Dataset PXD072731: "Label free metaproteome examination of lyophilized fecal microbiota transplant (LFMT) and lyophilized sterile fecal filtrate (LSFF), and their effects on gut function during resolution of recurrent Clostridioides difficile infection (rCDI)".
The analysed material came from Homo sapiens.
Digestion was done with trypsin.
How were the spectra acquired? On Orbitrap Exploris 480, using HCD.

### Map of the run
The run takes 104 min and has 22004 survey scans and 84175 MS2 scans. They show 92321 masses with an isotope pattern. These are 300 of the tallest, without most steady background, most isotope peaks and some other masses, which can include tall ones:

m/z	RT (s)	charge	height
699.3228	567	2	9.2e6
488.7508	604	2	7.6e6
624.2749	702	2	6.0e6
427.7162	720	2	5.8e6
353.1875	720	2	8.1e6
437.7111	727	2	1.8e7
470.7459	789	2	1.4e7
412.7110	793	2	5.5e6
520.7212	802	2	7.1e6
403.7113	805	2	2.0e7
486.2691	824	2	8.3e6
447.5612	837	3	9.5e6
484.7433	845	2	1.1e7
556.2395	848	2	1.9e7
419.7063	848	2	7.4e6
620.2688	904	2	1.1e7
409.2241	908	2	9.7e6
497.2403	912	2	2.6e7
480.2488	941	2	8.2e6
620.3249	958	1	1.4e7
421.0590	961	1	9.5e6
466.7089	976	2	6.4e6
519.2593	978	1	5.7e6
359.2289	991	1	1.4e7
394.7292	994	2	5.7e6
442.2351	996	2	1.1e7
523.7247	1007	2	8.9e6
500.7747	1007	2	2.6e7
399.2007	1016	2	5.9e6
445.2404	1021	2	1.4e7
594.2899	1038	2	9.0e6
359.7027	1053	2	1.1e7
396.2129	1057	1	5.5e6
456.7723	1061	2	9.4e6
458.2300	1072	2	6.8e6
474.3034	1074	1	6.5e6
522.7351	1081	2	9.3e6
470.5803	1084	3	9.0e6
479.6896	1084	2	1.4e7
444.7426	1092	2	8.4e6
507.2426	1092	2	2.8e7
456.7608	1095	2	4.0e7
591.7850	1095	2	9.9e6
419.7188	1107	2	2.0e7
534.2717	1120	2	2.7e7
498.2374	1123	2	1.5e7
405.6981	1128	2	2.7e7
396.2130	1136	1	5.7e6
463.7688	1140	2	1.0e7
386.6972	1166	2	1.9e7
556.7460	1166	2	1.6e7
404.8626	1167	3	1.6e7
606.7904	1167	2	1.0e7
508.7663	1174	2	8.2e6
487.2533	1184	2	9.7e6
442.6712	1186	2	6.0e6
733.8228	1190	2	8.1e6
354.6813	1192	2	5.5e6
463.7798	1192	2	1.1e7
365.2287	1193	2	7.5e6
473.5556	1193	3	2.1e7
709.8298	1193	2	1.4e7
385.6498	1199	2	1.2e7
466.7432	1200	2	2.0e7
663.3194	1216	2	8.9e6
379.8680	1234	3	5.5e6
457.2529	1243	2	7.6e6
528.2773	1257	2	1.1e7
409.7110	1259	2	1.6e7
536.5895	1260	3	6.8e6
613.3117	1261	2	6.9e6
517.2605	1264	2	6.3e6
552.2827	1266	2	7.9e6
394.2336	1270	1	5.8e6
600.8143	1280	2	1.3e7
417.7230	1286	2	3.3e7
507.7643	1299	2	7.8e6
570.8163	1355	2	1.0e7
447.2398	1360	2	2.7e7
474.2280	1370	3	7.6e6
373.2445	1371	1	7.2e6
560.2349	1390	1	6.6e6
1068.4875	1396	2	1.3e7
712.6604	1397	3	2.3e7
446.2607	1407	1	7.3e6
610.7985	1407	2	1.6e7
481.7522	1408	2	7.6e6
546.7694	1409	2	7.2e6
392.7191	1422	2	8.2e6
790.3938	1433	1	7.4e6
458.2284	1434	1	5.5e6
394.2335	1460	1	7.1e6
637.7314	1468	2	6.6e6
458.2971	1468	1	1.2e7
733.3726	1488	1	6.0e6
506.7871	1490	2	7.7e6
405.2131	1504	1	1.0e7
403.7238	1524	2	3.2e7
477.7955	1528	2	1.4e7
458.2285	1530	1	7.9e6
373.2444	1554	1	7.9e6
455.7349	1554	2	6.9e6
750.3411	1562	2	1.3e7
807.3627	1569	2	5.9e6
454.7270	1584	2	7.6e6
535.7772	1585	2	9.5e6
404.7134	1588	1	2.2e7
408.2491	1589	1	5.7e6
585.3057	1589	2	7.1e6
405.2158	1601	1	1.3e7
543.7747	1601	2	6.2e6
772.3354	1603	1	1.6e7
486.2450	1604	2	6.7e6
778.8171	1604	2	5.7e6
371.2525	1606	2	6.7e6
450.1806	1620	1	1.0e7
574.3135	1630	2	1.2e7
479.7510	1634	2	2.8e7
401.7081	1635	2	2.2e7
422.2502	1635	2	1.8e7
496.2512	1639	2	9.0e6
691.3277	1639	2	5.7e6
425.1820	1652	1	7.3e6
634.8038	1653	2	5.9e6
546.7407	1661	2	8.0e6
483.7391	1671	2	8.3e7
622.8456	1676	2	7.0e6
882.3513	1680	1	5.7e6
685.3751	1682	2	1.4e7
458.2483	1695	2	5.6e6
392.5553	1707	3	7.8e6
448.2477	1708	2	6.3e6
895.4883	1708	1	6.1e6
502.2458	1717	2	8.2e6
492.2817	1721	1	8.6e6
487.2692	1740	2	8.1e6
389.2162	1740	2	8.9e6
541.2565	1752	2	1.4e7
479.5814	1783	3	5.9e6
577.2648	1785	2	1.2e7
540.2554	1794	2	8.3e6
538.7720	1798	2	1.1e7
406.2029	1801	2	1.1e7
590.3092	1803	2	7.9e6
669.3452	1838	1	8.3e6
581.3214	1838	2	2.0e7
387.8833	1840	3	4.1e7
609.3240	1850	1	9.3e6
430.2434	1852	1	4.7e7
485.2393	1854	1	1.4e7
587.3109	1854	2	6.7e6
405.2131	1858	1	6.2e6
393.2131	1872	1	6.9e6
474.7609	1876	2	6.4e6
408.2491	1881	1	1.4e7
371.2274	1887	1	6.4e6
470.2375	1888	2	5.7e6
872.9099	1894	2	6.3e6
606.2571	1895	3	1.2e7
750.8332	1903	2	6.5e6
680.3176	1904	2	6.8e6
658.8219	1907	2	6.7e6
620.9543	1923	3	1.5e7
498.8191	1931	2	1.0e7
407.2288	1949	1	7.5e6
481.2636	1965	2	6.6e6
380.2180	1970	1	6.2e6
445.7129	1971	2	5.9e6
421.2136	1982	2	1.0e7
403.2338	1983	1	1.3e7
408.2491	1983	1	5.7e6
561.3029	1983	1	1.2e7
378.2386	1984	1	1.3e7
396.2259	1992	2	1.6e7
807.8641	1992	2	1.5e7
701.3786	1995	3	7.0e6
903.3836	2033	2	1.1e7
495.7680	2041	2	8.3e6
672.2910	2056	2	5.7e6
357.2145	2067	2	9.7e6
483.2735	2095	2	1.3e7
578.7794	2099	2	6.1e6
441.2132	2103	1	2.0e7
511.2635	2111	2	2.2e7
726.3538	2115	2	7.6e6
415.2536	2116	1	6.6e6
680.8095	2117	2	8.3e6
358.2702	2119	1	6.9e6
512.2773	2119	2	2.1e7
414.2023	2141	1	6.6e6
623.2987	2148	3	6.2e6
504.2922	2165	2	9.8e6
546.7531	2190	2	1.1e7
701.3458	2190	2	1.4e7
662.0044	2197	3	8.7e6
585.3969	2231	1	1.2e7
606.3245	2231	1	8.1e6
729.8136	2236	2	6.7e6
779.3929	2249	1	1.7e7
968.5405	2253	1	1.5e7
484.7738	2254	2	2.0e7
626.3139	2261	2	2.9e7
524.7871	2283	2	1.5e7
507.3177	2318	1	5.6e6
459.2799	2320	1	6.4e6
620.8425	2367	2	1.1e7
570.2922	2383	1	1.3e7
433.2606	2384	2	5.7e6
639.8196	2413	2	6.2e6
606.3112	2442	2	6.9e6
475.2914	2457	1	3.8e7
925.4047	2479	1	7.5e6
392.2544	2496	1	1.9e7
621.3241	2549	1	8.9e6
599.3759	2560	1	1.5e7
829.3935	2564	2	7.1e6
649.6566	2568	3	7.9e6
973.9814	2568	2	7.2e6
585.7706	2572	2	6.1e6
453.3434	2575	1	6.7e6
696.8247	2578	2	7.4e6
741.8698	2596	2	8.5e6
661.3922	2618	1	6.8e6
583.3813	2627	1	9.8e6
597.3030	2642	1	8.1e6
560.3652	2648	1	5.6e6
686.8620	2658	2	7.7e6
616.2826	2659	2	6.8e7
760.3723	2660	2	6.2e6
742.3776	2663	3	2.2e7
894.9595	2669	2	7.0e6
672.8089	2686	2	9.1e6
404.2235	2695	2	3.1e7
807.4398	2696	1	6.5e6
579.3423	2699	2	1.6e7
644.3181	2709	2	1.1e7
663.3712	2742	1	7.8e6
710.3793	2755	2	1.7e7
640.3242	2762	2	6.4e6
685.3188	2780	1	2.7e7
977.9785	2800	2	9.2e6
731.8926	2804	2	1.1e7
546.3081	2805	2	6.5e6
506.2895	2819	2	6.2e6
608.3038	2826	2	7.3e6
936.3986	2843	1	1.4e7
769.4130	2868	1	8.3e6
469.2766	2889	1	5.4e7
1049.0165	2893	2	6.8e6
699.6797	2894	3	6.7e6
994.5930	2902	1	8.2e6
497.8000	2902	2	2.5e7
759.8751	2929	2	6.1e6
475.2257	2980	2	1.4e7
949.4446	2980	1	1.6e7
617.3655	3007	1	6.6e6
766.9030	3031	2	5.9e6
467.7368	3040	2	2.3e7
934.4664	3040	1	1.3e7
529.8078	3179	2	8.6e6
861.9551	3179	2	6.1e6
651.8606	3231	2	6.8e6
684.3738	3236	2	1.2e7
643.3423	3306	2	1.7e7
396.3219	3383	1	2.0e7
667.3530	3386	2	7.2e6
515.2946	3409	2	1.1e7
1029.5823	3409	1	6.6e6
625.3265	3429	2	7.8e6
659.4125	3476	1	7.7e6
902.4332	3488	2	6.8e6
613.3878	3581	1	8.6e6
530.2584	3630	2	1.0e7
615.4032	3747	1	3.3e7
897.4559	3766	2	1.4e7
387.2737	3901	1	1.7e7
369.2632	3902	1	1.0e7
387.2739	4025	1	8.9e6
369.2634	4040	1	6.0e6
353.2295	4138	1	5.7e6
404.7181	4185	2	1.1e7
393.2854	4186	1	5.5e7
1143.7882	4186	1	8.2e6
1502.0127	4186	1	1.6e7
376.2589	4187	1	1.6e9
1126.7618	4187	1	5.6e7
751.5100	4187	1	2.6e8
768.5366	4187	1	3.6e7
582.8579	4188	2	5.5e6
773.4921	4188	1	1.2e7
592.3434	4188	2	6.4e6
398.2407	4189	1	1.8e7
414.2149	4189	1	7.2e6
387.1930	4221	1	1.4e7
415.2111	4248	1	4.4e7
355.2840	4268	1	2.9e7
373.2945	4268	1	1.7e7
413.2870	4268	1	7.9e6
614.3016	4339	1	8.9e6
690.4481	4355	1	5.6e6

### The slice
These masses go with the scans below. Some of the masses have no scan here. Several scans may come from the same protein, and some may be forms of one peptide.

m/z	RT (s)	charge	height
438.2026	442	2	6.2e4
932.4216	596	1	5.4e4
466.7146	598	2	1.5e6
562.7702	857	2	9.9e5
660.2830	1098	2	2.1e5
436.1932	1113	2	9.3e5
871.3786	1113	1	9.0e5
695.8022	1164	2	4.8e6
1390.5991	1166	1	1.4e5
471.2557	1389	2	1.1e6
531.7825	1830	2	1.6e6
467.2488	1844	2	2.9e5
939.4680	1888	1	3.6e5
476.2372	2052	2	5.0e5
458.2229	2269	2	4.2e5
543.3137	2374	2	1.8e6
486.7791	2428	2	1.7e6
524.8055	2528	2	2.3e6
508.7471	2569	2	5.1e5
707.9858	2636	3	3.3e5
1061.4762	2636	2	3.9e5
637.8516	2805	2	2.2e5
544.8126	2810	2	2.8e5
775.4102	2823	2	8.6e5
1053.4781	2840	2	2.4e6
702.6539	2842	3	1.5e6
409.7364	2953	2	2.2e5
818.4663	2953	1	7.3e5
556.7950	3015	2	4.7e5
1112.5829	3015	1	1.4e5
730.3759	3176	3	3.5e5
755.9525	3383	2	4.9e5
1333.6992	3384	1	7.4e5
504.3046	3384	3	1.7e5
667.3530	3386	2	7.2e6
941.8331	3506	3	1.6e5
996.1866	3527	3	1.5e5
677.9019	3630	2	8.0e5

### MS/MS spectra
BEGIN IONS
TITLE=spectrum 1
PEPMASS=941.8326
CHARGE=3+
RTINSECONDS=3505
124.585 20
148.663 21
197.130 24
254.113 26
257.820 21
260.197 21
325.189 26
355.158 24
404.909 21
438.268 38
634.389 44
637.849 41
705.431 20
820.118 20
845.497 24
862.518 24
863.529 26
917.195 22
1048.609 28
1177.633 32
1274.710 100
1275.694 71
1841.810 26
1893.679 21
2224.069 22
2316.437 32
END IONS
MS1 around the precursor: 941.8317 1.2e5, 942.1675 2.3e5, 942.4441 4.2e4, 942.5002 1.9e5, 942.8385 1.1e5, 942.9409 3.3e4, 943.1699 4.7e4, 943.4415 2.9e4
Fragment ions:
260.197 → y2
325.189 → internal-PLN
637.849 → y11++
845.497 → b8-NH3
862.518 → b8
863.529 → y7
1048.609 → y9
1177.633 → b11
1274.710 → y11
Top hit: EVPVPLNIPSMPSSTPEGQLYDVLIK (weak)
Protein: Maltase-glucoamylase (MGAM, O43451), if the peptide is right

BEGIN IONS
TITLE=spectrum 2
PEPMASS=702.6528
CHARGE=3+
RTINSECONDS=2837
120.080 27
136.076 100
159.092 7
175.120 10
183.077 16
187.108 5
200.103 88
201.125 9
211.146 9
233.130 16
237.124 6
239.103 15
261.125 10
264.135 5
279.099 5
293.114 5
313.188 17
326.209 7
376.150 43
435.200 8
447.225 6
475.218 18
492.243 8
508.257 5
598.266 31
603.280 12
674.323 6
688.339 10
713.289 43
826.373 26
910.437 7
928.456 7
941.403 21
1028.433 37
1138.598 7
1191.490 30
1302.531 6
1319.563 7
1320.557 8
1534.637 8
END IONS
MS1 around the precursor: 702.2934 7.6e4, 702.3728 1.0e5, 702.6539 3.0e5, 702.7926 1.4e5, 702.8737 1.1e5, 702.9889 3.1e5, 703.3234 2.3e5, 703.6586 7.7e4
Fragment ions:
136.076 → imm Y
175.120 → y1
183.077 → b2-NH3
200.103 → b2
211.146 → internal-IP
233.130 → internal-PY-CO
261.125 → internal-PY
279.099 → internal-YD
313.188 → b3
376.150 → internal-PYD
435.200 → y3
475.218 → internal-PYDV
598.266 → y4
603.280 → internal-PYDVQ
688.339 → b6
713.289 → y5
826.373 → y6
941.403 → y7
1028.433 → y8
1191.490 → y9
1302.531 → y10-NH3
1319.563 → y10
1320.557 → y10 isotope
Top hit: AQIPYDVQYSDIDYMER (very strong)
Protein: Maltase-glucoamylase (MGAM, O43451)

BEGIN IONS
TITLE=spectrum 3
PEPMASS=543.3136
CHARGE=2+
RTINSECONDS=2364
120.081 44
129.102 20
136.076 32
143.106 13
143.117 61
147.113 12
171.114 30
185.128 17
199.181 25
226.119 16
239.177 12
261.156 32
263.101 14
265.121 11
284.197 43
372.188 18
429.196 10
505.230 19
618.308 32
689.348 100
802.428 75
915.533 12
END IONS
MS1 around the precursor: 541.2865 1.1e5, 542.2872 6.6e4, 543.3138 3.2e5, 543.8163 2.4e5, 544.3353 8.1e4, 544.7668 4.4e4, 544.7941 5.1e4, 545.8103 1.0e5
Fragment ions:
129.102 → y1-H2O
143.117 → a2
147.113 → y1
171.114 → b2
185.128 → internal-IA
261.156 → y2
284.197 → b3
372.188 → y3-H2O
429.196 → internal-ALDE
505.230 → y4
618.308 → y5
689.348 → y6
802.428 → y7
Top hit: GLIIALDENK (very strong)
Protein: Maltase-glucoamylase (MGAM, O43451)

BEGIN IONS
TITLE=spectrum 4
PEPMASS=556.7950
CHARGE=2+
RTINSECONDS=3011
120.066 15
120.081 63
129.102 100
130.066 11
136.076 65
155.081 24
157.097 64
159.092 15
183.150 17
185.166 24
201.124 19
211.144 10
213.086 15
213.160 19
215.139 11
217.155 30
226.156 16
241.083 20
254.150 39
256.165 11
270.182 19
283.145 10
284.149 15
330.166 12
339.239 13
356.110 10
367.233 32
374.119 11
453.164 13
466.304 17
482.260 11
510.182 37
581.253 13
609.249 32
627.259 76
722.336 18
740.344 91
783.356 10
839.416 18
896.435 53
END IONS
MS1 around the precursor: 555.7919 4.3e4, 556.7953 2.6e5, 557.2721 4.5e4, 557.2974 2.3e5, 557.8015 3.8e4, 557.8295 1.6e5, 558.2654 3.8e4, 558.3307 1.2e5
Fragment ions:
217.155 → y2
241.083 → b2-H2O
254.150 → internal-PGV
256.165 → y3-H2O
270.182 → internal-GVL
356.110 → b3-H2O
367.233 → internal-PGVL
374.119 → b3
453.164 → b4-H2O
466.304 → internal-PGVLV
510.182 → b5-H2O
609.249 → b6-H2O
627.259 → b6
722.336 → b7-H2O
740.344 → b7
839.416 → b8
896.435 → b9
Top hit: EEDPGVLVGVV (very strong)
Protein: Cadherin-related family member 2 (CDHR2, Q9BYE9)

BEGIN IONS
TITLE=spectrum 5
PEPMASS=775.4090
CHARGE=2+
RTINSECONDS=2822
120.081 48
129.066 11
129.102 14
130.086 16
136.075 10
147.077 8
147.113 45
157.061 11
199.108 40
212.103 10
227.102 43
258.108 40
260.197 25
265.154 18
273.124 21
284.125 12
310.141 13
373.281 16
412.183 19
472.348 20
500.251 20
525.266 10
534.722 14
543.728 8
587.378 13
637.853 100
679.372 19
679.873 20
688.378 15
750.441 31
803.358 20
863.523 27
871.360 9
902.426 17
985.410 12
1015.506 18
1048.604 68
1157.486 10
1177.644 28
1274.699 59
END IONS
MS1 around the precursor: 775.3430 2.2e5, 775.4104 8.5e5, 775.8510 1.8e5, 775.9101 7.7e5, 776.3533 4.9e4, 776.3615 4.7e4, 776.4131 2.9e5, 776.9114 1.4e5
Fragment ions:
129.102 → y1-H2O
130.086 → y1-NH3
136.075 → imm Y
147.077 → a2
147.113 → y1
157.061 → b2-H2O
199.108 → internal-TP
227.102 → internal-PE
258.108 → b3-H2O
260.197 → y2
284.125 → internal-PEG
373.281 → y3
412.183 → internal-PEGQ
472.348 → y4
525.266 → internal-PEGQL
587.378 → y5
637.853 → y11++
679.372 → y12-H2O++
679.873 → y12-H2O++ isotope
688.378 → y12++
750.441 → y6
863.523 → y7
1048.604 → y9
1177.644 → y10
1274.699 → y11
Top hit: SSTPEGQLYDVLIK (very strong)
Protein: Maltase-glucoamylase (MGAM, O43451)

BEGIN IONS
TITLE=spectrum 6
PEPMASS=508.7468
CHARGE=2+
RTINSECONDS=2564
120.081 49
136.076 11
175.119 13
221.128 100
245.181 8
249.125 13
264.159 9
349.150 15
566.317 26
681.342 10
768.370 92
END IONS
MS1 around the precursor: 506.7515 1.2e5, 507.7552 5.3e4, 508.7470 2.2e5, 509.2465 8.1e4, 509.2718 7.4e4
Fragment ions:
120.081 → imm F
175.119 → y1
221.128 → a2
249.125 → b2
566.317 → y4
681.342 → y5
768.370 → y6
Top hit: TFSDMFIR (very strong)
Protein: Maltase-glucoamylase (MGAM, O43451)

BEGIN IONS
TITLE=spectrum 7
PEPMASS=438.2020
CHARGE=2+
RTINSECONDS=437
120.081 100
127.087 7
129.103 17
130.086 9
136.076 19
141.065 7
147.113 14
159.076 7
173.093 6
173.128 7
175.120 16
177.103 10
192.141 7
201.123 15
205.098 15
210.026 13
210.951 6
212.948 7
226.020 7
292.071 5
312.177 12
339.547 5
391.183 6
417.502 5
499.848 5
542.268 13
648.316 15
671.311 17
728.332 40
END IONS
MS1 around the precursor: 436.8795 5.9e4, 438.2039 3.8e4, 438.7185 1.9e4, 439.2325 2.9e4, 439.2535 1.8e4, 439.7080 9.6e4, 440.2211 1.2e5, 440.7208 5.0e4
Fragment ions:
120.081 → imm F
175.120 → y1
177.103 → a2
205.098 → b2
312.177 → y2
542.268 → y4
671.311 → y5
728.332 → y6
Top hit: FGETEHR (very strong)
Protein: Maltase-glucoamylase (MGAM, O43451)

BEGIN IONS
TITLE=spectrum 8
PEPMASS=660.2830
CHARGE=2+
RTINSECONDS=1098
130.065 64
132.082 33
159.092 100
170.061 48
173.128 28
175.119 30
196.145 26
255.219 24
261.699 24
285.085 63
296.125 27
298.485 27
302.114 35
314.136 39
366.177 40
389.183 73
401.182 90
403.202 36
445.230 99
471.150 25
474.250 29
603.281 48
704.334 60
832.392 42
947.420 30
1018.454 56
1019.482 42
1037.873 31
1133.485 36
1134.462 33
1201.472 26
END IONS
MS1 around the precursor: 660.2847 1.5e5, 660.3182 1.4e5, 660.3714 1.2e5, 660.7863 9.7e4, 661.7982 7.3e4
Fragment ions:
159.092 → imm W
175.119 → y1
302.114 → b2
403.202 → y3
603.281 → y5
704.334 → y6
832.392 → y7
947.420 → y8
1018.454 → y9
1133.485 → y10
Top hit: WDADQTEANNR (very strong)
Protein: Cadherin-related family member 2 (CDHR2, Q9BYE9)

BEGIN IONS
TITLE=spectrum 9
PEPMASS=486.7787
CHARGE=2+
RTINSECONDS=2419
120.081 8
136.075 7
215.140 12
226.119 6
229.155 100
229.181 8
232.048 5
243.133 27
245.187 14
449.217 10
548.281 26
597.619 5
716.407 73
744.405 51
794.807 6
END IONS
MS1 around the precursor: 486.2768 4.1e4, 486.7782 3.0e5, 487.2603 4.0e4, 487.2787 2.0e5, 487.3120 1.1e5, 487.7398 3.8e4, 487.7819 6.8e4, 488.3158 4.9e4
Fragment ions:
136.075 → imm Y
229.155 → y2
449.217 → b3
548.281 → b4
716.407 → a6
744.405 → b6
Top hit: RYEVPVPL (moderate)
Protein: Maltase-glucoamylase (MGAM, O43451) (or a close relative), if the peptide is right

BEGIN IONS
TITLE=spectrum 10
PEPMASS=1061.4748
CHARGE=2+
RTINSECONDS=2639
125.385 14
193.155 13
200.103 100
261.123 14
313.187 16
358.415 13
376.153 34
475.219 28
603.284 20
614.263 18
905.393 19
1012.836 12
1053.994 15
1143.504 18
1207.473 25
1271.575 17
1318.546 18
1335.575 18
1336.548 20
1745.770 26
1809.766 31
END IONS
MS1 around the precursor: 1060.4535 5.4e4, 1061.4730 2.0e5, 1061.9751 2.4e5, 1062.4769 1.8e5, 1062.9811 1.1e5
Compared with scan 2, the neutral mass is about 16.00 Da heavier. The peaks in common include that scan's b2 and b3. Shifted by that mass: scan 2's y4 to 614.263, y9 to 1207.473, y10 to 1335.575.
Fragment ions:
200.103 → b2
261.123 → internal-PY
313.187 → b3
376.153 → internal-PYD
475.219 → internal-PYDV
614.263 → y4
905.393 → y14++
1207.473 → y9
1318.546 → y10-NH3
1335.575 → y10
1745.770 → y14-CH4SO
1809.766 → y14
Top hit: AQIPYDVQYSDIDYM(+15.99)ER (strong)
Protein: Maltase-glucoamylase (MGAM, O43451)

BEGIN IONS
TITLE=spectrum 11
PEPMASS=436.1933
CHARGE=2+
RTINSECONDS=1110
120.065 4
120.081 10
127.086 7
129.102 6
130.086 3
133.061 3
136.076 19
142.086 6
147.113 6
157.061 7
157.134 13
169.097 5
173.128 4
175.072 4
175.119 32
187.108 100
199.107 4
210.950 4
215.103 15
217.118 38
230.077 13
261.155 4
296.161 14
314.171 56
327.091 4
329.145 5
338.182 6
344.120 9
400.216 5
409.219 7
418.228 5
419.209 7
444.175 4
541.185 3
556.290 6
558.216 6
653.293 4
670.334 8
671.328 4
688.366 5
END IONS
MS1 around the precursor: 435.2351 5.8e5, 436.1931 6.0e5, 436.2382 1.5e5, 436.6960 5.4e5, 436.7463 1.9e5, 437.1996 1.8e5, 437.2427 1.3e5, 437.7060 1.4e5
Fragment ions:
120.065 → y1
187.108 → a2
199.107 → y2-H2O
215.103 → b2
217.118 → y2
230.077 → internal-ND
296.161 → y3-H2O
314.171 → y3
329.145 → b3
344.120 → internal-NDN
444.175 → b4
541.185 → b5-NH3
558.216 → b5
Top hit: DVNDNPPT (very strong)
Protein: Cadherin-related family member 2 (CDHR2, Q9BYE9) (or a close relative)

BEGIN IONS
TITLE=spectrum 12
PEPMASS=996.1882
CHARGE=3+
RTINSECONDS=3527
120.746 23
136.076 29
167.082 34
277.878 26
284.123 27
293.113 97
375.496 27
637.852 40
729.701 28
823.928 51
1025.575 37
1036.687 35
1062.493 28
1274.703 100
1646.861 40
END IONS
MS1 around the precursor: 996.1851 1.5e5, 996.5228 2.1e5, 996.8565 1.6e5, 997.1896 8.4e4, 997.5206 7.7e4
Fragment ions:
136.076 → imm Y
284.123 → internal-PEG
293.113 → b2
637.852 → y11++
823.928 → y15++
1025.575 → b9
1274.703 → y11
1646.861 → y15
Top hit: YEVPVPLNIPSMPSSTPEGQLYDVLIK (weak)
Protein: Maltase-glucoamylase (MGAM, O43451), if the peptide is right

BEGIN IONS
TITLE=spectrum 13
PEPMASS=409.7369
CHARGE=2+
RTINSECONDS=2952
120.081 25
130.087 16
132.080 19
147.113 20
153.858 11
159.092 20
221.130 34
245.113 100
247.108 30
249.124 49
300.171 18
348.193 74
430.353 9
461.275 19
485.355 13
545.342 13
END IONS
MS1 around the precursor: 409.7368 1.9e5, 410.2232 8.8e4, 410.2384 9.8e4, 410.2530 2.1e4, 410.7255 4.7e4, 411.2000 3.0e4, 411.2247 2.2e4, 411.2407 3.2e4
Fragment ions:
120.081 → imm F
221.130 → a2
245.113 → y2
249.124 → b2
348.193 → b3
461.275 → b4
Top hit: TFVIIPE (strong)
Protein: Cadherin-related family member 2 (CDHR2, Q9BYE9)

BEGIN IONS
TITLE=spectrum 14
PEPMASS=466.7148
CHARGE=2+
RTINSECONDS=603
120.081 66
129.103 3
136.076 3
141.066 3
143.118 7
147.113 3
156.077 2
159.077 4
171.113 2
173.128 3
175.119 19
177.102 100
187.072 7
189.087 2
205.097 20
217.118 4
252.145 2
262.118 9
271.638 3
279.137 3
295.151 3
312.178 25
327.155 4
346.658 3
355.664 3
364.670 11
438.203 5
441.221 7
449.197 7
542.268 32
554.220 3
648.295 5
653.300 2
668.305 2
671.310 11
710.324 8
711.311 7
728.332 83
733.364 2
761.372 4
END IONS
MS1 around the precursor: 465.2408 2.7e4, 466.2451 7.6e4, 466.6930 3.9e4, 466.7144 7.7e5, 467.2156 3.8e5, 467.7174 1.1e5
Compared with scan 7, this peptide measures about 57.03 Da heavier. The peaks in common include that scan's y1, y2, y4, y5 and y6. Shifted by that mass: that scan's b2 to 262.118 (b3 here).
Fragment ions:
120.081 → imm F
159.077 → internal-GE-CO
175.119 → y1
177.102 → a2
187.072 → internal-GE
205.097 → b2
262.118 → b3
271.638 → y4++
295.151 → y2-NH3
312.178 → y2
327.155 → y5-H2O++
355.664 → y6-H2O++
364.670 → y6++
438.203 → y7++
441.221 → y3
542.268 → y4
653.300 → y5-H2O
671.310 → y5
710.324 → y6-H2O
711.311 → y6-NH3
728.332 → y6
Top hit: GFGETEHR (very strong)
Protein: Maltase-glucoamylase (MGAM, O43451)

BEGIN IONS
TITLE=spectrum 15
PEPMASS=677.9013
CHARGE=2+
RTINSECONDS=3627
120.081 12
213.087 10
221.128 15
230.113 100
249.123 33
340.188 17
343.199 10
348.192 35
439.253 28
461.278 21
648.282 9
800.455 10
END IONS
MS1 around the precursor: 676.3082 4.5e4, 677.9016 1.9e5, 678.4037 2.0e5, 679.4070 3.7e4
Compared with scan 13, this peptide measures about 536.33 Da heavier. Recurring here: scan 13's b2, b3 and b4.
Fragment ions:
120.081 → imm F
213.087 → y2-NH3
221.128 → a2
230.113 → y2
249.123 → b2
340.188 → internal-IPE
343.199 → y3
348.192 → b3
439.253 → internal-PELV
461.278 → b4
800.455 → b7
Top hit: TFVIIPELVLPN (very strong)
Protein: Cadherin-related family member 2 (CDHR2, Q9BYE9)

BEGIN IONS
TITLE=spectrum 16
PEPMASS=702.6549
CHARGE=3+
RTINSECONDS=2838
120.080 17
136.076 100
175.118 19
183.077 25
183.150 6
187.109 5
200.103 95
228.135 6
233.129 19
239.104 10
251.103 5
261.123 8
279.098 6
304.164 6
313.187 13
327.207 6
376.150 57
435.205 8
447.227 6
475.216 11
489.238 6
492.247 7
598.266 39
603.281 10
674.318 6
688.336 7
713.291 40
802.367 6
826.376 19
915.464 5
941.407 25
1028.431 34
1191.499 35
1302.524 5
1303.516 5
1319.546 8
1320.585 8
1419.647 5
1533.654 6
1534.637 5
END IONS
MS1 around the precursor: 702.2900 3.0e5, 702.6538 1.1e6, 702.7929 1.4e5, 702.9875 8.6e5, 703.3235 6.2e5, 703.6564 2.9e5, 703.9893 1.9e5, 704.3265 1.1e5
The same precursor as scan 2 and at about the same time. Shared peaks include scan 2's y3, y4, y5, y6, y7, y8, y9 and y10.
Fragment ions:
136.076 → imm Y
175.118 → y1
183.077 → b2-NH3
200.103 → b2
228.135 → internal-VQ
233.129 → internal-PY-CO
251.103 → internal-YS
261.123 → internal-PY
279.098 → internal-YD
304.164 → y2
313.187 → b3
376.150 → internal-PYD
435.205 → y3
475.216 → internal-PYDV
489.238 → internal-IPYD
598.266 → y4
603.281 → internal-PYDVQ
688.336 → b6
713.291 → y5
826.376 → y6
915.464 → b8
941.407 → y7
1028.431 → y8
1191.499 → y9
1302.524 → y10-NH3
1303.516 → y10-NH3 isotope
1319.546 → y10
1533.654 → y12
Top hit: AQIPYDVQYSDIDYMER (very strong)
Protein: Maltase-glucoamylase (MGAM, O43451)

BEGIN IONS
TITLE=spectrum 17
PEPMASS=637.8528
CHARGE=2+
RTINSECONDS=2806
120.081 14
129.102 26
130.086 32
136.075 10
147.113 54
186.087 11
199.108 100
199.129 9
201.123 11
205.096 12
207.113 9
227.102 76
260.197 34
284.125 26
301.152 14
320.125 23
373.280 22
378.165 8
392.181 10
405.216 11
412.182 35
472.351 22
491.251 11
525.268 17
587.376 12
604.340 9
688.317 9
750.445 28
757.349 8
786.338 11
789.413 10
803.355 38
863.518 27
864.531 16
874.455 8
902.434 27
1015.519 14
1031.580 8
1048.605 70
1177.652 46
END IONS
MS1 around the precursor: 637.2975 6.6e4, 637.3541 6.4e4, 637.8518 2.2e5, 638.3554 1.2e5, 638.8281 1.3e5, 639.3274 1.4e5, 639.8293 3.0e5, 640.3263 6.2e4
Compared with scan 5, this peptide measures about 275.11 Da lighter. Shared peaks include that scan's y2, y3, y4, y5, y6, y7, y9 and y10.
Fragment ions:
129.102 → y1-H2O
130.086 → y1-NH3
136.075 → imm Y
147.113 → y1
186.087 → internal-GQ
199.108 → a2
227.102 → b2
260.197 → y2
284.125 → b3
373.280 → y3
378.165 → internal-YDV
392.181 → internal-LYD
405.216 → internal-QLY
412.182 → b4
472.351 → y4
491.251 → internal-LYDV
525.268 → b5
587.376 → y5
688.317 → b6
750.445 → y6
786.338 → b7-NH3
803.355 → b7
863.518 → y7
902.434 → b8
1015.519 → b9
1031.580 → y9-NH3
1048.605 → y9
1177.652 → y10
Top hit: PEGQLYDVLIK (very strong)
Protein: Maltase-glucoamylase (MGAM, O43451)

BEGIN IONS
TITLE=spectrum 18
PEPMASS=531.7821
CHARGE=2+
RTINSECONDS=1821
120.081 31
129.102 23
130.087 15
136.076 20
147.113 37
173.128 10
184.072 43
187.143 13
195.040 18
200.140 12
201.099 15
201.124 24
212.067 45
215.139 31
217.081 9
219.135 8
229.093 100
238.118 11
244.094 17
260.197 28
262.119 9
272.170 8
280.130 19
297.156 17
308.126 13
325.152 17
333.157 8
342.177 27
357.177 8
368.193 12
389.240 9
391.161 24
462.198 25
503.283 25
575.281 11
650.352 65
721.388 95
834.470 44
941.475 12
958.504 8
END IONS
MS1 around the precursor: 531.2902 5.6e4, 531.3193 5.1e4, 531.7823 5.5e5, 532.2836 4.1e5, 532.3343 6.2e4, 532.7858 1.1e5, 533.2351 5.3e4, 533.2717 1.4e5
Fragment ions:
120.081 → imm F
129.102 → y1-H2O
130.087 → y1-NH3
147.113 → y1
201.099 → a2
212.067 → b2-NH3
229.093 → b2
244.094 → internal-NE
260.197 → y2
262.119 → internal-FN
325.152 → b3-NH3
333.157 → internal-AFN
342.177 → b3
357.177 → internal-NEI
389.240 → y3
391.161 → internal-FNE
462.198 → internal-AFNE
503.283 → y4
650.352 → y5
721.388 → y6
834.470 → y7
Top hit: NNLAFNEIK (very strong)
Protein: Maltase-glucoamylase (MGAM, O43451)

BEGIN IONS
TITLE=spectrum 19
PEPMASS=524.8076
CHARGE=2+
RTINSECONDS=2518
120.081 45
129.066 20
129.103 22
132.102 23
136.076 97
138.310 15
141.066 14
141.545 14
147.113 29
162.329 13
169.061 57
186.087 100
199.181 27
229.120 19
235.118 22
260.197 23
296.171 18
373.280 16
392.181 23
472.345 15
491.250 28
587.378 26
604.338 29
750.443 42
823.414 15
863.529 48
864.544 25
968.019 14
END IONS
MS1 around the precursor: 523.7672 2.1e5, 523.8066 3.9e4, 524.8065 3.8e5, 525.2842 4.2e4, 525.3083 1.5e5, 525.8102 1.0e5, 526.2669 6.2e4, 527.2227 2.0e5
Relative to scan 17, the neutral mass is about 226.09 Da lighter. The peaks in common include scan 17's y1, y2, y3, y4, y5, y6 and y7. Shifted by that mass: scan 17's b4 to 186.087 (b2 here).
Fragment ions:
129.103 → y1-H2O
136.076 → imm Y
147.113 → y1
169.061 → b2-NH3
186.087 → b2
260.197 → y2
373.280 → y3
392.181 → internal-LYD
472.345 → y4
491.250 → internal-LYDV
587.378 → y5
750.443 → y6
863.529 → y7
Top hit: GQLYDVLIK (very strong)
Protein: Maltase-glucoamylase (MGAM, O43451)

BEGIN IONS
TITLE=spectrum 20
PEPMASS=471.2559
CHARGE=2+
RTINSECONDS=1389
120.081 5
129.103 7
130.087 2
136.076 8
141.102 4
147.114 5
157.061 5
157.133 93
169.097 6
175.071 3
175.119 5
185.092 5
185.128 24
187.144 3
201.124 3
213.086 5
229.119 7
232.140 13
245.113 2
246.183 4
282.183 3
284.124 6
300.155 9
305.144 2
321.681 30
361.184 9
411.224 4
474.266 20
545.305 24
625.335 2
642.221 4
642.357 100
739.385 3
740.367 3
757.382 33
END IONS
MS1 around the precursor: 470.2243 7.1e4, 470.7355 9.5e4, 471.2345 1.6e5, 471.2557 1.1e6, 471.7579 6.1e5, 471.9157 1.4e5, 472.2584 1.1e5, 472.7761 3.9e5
Fragment ions:
141.102 → internal-PA-CO
157.133 → a2
169.097 → internal-PA
175.119 → y1
185.092 → internal-DP-CO
185.128 → b2
201.124 → internal-ID-CO
213.086 → internal-DP
229.119 → internal-ID
232.140 → y2
282.183 → internal-PAL
284.124 → internal-DPA
300.155 → b3
321.681 → y6++
361.184 → y3
411.224 → internal-PALE
474.266 → y4
545.305 → y5
625.335 → y6-NH3
642.357 → y6
757.382 → y7
Top hit: AIDPALEGR (very strong)
Protein: Cadherin-related family member 2 (CDHR2, Q9BYE9)

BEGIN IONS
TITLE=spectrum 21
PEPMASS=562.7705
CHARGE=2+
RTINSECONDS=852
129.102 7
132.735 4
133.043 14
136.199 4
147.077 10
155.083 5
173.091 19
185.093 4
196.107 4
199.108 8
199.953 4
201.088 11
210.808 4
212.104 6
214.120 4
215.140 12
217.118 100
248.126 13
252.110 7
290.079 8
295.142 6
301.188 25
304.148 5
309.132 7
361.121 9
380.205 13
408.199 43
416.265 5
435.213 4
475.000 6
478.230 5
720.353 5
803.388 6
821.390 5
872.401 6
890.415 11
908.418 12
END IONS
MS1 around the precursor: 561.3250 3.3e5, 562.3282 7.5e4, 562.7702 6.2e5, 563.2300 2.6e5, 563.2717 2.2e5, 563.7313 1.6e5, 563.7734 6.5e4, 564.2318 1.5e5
Fragment ions:
185.093 → internal-PS
199.108 → y2-H2O
217.118 → y2
252.110 → b2
304.148 → y3
309.132 → b3
380.205 → a4
408.199 → b4
720.353 → b7
803.388 → b8-H2O
821.390 → b8
890.415 → b9-H2O
908.418 → b9
Top hit: HNGVPSQTSPT (very strong)
Protein: Maltase-glucoamylase (MGAM, O43451)

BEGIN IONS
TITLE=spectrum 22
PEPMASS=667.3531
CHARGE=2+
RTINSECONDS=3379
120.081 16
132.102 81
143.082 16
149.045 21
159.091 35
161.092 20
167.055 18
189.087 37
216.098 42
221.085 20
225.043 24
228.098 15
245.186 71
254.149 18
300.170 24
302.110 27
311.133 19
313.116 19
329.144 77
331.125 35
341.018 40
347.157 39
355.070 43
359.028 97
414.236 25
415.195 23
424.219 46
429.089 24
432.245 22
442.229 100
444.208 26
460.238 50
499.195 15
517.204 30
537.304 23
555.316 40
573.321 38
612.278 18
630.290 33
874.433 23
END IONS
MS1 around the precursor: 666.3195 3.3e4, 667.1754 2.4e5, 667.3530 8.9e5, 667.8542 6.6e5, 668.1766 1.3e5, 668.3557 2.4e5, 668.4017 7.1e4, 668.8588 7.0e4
Fragment ions:
132.102 → y1
159.091 → imm W
161.092 → a2
189.087 → b2
216.098 → internal-SQ
228.098 → b3-H2O
245.186 → y2
300.170 → internal-IW
313.116 → internal-DSQ-H2O
329.144 → b4-H2O
331.125 → internal-DSQ
347.157 → b4
415.195 → internal-IWD
432.245 → a5
442.229 → b5-H2O
444.208 → internal-DSQL
460.238 → b5
517.204 → internal-WDSQ
555.316 → b6-H2O
573.321 → b6
874.433 → b8
Top hit: STGTIIWDSQLL (very strong)
Protein: Maltase-glucoamylase (MGAM, O43451)

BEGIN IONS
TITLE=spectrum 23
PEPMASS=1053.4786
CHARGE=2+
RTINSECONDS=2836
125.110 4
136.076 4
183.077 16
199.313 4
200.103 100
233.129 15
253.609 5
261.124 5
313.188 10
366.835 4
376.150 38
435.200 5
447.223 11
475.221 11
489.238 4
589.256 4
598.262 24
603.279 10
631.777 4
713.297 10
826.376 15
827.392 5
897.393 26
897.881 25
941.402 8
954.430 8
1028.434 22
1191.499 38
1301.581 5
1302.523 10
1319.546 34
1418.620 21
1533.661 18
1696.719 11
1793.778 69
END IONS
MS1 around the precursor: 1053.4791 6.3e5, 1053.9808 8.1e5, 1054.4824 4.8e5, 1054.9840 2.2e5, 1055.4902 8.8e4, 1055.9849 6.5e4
Same neutral mass as scan 16, in a different charge state and at about the same time. The peaks in common include that scan's y4, y5, y6, y7, y8, y9, y10 and y12.
Fragment ions:
136.076 → imm Y
183.077 → b2-NH3
200.103 → b2
233.129 → internal-PY-CO
261.124 → internal-PY
313.188 → b3
376.150 → internal-PYD
435.200 → y3
475.221 → internal-PYDV
489.238 → internal-IPYD
598.262 → y4
603.279 → internal-PYDVQ
713.297 → y5
826.376 → y6
897.393 → y14++
941.402 → y7
1028.434 → y8
1191.499 → y9
1302.523 → y10-NH3
1319.546 → y10
1418.620 → y11
1533.661 → y12
1696.719 → y13
1793.778 → y14
Top hit: AQIPYDVQYSDIDYMER (very strong)
Protein: Maltase-glucoamylase (MGAM, O43451)

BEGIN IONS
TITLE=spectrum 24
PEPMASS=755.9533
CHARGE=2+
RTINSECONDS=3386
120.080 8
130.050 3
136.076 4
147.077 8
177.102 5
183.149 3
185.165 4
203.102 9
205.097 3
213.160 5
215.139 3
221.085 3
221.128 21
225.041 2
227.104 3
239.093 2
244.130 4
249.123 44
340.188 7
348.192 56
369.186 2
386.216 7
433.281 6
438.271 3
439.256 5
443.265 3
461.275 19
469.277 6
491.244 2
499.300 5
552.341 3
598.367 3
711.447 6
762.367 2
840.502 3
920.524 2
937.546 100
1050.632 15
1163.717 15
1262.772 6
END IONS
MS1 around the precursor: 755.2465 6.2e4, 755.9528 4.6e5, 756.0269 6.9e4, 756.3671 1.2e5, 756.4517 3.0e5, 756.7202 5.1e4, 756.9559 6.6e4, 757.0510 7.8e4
Against scan 15, the neutral mass is about 156.10 Da heavier. Recurring here: that scan's b2, b3 and b4. Shifted by that mass: that scan's y2 to 386.216 (y3 here), y3 to 499.300 (y4 here).
Fragment ions:
120.080 → imm F
185.165 → internal-VI-CO
213.160 → internal-VI
221.128 → a2
227.104 → internal-PE
249.123 → b2
340.188 → internal-IPE
348.192 → b3
369.186 → y3-NH3
386.216 → y3
433.281 → a4
439.256 → internal-PELV
443.265 → b4-H2O
461.275 → b4
469.277 → y8++
499.300 → y4
552.341 → internal-PELVL
598.367 → y5
711.447 → y6
840.502 → y7
920.524 → y8-NH3
937.546 → y8
1050.632 → y9
1163.717 → y10
1262.772 → y11
Top hit: TFVIIPELVLPNR (very strong)
Protein: Cadherin-related family member 2 (CDHR2, Q9BYE9)

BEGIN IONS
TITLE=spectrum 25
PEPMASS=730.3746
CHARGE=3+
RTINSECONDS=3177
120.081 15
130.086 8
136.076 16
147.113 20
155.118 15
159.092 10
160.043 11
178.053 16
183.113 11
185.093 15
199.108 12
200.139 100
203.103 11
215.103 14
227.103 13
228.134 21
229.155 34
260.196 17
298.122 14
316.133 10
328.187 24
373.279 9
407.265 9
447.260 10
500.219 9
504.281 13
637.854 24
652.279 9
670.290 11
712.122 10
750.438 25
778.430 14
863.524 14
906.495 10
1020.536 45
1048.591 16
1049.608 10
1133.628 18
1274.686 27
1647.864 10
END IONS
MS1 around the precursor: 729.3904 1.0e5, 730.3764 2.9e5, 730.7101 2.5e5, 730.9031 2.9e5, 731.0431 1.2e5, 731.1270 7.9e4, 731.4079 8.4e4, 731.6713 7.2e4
Compared with scan 5, the neutral mass is about 639.30 Da heavier. Recurring here: that scan's y1, y2, y3, y6, y7, y9, y11 and y11++.
Fragment ions:
130.086 → y1-NH3
136.076 → imm Y
147.113 → y1
185.093 → internal-PS
199.108 → internal-TP
200.139 → a2
215.103 → internal-DV
227.103 → internal-PE
228.134 → b2
260.196 → y2
298.122 → internal-PSM-H2O
316.133 → internal-PSM
328.187 → internal-DVL
373.279 → y3
500.219 → internal-PSMPS
637.854 → y11++
750.438 → y6
863.524 → y7
1048.591 → y9
1274.686 → y11
Top hit: NIPSMPSSTPEGQLYDVLIK (strong)
Protein: Maltase-glucoamylase (MGAM, O43451)

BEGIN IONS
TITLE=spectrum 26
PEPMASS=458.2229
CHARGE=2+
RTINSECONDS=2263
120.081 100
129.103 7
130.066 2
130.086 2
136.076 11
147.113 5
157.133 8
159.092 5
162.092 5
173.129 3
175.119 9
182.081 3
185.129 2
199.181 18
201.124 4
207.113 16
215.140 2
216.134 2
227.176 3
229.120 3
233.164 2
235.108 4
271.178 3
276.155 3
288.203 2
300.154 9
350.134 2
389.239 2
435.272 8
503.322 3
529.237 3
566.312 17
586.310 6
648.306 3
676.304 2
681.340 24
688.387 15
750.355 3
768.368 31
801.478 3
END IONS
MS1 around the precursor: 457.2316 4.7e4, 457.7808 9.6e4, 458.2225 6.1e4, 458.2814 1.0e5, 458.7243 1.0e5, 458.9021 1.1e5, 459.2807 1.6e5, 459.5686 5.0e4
Compared with scan 6, the neutral mass is about 101.05 Da lighter. Recurring here: that scan's y1, y4, y5 and y6.
Fragment ions:
120.081 → imm F
175.119 → y1
207.113 → a2
235.108 → b2
271.178 → y2-NH3
288.203 → y2
350.134 → b3
435.272 → y3
566.312 → y4
681.340 → y5
750.355 → y6-H2O
768.368 → y6
Top hit: FSDMFIR (very strong)
Protein: Maltase-glucoamylase (MGAM, O43451)

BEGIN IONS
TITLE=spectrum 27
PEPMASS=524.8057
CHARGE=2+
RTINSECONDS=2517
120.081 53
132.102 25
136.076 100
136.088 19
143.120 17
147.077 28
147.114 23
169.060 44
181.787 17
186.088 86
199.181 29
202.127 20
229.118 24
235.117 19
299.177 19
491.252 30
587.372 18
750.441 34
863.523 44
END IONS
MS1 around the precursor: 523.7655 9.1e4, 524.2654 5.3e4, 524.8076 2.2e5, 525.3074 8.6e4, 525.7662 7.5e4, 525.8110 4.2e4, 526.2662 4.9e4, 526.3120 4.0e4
The same precursor as scan 19 and at about the same time. The peaks in common include scan 19's b2, y1, y5, y6 and y7.
Fragment ions:
136.076 → imm Y
147.114 → y1
169.060 → b2-NH3
186.088 → b2
299.177 → b3
491.252 → internal-LYDV
587.372 → y5
750.441 → y6
863.523 → y7
Top hit: GQLYDVLIK (very strong)
Protein: Maltase-glucoamylase (MGAM, O43451)

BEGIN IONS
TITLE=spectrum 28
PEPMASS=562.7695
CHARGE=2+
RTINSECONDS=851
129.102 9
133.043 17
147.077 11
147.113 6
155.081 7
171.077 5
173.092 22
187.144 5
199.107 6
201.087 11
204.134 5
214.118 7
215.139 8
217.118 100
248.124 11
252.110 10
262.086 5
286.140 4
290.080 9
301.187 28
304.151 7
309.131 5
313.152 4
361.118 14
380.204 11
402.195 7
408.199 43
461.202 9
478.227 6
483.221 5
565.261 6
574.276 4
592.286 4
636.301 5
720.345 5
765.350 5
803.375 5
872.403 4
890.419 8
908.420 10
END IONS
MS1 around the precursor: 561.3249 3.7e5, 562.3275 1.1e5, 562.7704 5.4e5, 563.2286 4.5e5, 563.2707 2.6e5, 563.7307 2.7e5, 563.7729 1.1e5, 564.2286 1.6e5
Same precursor as scan 21 and at about the same time. Shared peaks include that scan's b2, b3, b4, b7, b9, y2 and y3.
Fragment ions:
199.107 → y2-H2O
217.118 → y2
252.110 → b2
286.140 → y3-H2O
304.151 → y3
309.131 → b3
313.152 → internal-PSQ
380.204 → a4
402.195 → b8-H2O++
408.199 → b4
574.276 → b6-H2O
592.286 → b6
720.345 → b7
803.375 → b8-H2O
890.419 → b9-H2O
908.420 → b9
Top hit: HNGVPSQTSPT (very strong)
Protein: Maltase-glucoamylase (MGAM, O43451)

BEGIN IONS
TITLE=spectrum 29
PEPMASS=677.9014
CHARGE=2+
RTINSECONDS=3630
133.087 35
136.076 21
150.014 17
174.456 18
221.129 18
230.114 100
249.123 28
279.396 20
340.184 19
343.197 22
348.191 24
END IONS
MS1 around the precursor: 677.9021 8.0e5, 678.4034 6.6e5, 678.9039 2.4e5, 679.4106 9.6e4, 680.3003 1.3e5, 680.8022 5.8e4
The same precursor as scan 15 and at about the same time. Shared peaks include that scan's b2, b3, y2 and y3.
Fragment ions:
221.129 → a2
230.114 → y2
249.123 → b2
343.197 → y3
348.191 → b3
Top hit: TFVIIPELVLPN (moderate)
Protein: Cadherin-related family member 2 (CDHR2, Q9BYE9), if the peptide is right

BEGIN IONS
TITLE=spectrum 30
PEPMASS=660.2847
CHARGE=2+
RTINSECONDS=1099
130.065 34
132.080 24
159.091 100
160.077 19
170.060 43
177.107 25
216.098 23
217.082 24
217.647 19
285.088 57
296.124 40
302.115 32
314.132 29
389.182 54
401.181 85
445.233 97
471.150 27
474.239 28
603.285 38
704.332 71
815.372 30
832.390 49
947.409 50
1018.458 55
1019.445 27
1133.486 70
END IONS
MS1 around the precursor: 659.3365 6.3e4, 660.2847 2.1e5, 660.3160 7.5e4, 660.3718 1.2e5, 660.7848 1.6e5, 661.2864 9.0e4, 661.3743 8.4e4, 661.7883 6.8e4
The same precursor as scan 8 and at about the same time. Recurring here: that scan's b2, y5, y6, y7, y8, y9 and y10.
Fragment ions:
159.091 → imm W
302.115 → b2
474.239 → y4
603.285 → y5
704.332 → y6
815.372 → y7-NH3
832.390 → y7
947.409 → y8
1018.458 → y9
1133.486 → y10
Top hit: WDADQTEANNR (very strong)
Protein: Cadherin-related family member 2 (CDHR2, Q9BYE9)

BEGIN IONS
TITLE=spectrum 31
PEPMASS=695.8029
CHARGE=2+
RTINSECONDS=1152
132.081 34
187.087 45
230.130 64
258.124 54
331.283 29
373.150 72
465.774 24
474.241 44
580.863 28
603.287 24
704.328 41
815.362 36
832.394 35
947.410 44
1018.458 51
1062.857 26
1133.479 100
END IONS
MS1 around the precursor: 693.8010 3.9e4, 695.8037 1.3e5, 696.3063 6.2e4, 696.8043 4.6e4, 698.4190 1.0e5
Relative to scan 30, this peptide measures about 71.04 Da heavier. Recurring here: that scan's y4, y5, y6, y7, y8, y9 and y10. Shifted by that mass: that scan's b2 to 373.150 (b3 here).
Fragment ions:
230.130 → a2
258.124 → b2
373.150 → b3
474.241 → y4
603.287 → y5
704.328 → y6
815.362 → y7-NH3
832.394 → y7
947.410 → y8
1018.458 → y9
1133.479 → y10
Top hit: AWDADQTEANNR (very strong)
Protein: Cadherin-related family member 2 (CDHR2, Q9BYE9)

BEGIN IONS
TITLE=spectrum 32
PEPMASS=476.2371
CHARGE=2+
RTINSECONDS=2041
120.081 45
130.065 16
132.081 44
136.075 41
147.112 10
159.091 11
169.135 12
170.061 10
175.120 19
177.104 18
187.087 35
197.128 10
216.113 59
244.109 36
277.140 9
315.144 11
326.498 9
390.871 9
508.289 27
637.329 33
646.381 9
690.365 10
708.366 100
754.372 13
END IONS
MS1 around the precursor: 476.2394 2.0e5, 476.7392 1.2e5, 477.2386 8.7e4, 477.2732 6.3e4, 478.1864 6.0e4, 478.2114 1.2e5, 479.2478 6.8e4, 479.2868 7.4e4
Fragment ions:
136.075 → imm Y
159.091 → imm W
175.120 → y1
216.113 → a2
244.109 → b2
315.144 → b3
508.289 → y4
637.329 → y5
690.365 → y6-H2O
708.366 → y6
Top hit: GWAEGYLR (very strong)
Protein: Cadherin-related family member 2 (CDHR2, Q9BYE9)

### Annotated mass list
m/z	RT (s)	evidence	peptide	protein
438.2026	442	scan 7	FGETEHR	MGAM
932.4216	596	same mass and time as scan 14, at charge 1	GFGETEHR	MGAM
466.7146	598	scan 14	GFGETEHR	MGAM
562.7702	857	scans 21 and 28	HNGVPSQTSPT	MGAM
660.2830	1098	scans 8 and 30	WDADQTEANNR	CDHR2
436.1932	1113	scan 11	DVNDNPPT	CDHR2 (or a close relative)
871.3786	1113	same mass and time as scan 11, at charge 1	DVNDNPPT	CDHR2 (or a close relative)
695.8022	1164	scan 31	AWDADQTEANNR	CDHR2
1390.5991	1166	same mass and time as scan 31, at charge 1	AWDADQTEANNR	CDHR2
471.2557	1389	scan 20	AIDPALEGR	CDHR2
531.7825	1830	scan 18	NNLAFNEIK	MGAM
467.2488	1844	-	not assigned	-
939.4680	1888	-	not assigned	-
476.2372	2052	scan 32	GWAEGYLR	CDHR2
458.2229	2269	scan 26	FSDMFIR	MGAM
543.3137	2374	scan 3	GLIIALDENK	MGAM
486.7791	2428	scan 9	RYEVPVPL (uncertain)	MGAM (or a close relative), if the peptide is right
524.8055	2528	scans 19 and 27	GQLYDVLIK	MGAM
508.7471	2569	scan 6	TFSDMFIR	MGAM
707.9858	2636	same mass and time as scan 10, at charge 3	AQIPYDVQYSDIDYM(+15.99)ER	MGAM
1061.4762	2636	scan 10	AQIPYDVQYSDIDYM(+15.99)ER	MGAM
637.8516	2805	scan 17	PEGQLYDVLIK	MGAM
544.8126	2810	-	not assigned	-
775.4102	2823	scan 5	SSTPEGQLYDVLIK	MGAM
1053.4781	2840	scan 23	AQIPYDVQYSDIDYMER	MGAM
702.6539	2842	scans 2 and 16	AQIPYDVQYSDIDYMER	MGAM
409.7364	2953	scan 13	TFVIIPE	CDHR2
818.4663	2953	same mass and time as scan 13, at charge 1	TFVIIPE	CDHR2
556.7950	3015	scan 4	EEDPGVLVGVV	CDHR2
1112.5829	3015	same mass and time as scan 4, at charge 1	EEDPGVLVGVV	CDHR2
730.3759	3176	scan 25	NIPSMPSSTPEGQLYDVLIK	MGAM
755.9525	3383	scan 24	TFVIIPELVLPNR	CDHR2
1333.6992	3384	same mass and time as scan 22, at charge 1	STGTIIWDSQLL	MGAM
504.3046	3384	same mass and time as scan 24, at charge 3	TFVIIPELVLPNR	CDHR2
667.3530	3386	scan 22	STGTIIWDSQLL	MGAM
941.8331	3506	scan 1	EVPVPLNIPSMPSSTPEGQLYDVLIK (uncertain)	MGAM, if the peptide is right
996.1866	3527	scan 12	YEVPVPLNIPSMPSSTPEGQLYDVLIK (uncertain)	MGAM, if the peptide is right
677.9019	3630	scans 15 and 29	TFVIIPELVLPN	CDHR2

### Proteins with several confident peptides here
- Scans 2, 3, 5, 6, 7, 10, 14, 16, 17, 18, 19, 21, 22, 23, 25, 26, 27 and 28: 13 peptides of Maltase-glucoamylase (MGAM, O43451). These scans cover residues 839-848, 895-903, 917-927, 1069-1088, 1100-1111, 1114-1121, 1133-1140 and 1269-1285 of its 2753 residues. Scans 1, 9 and 12 may belong here too.
- Scans 4, 8, 11, 13, 15, 20, 24, 30, 31 and 32: 9 peptides of Cadherin-related family member 2 (CDHR2, Q9BYE9). These scans cover residues 652-660, 706-716, 718-729, 752-759, 800-807 and 934-946 of its 1310 residues. 1 of the peptides could also come from a close relative. Scan 29 may belong here too.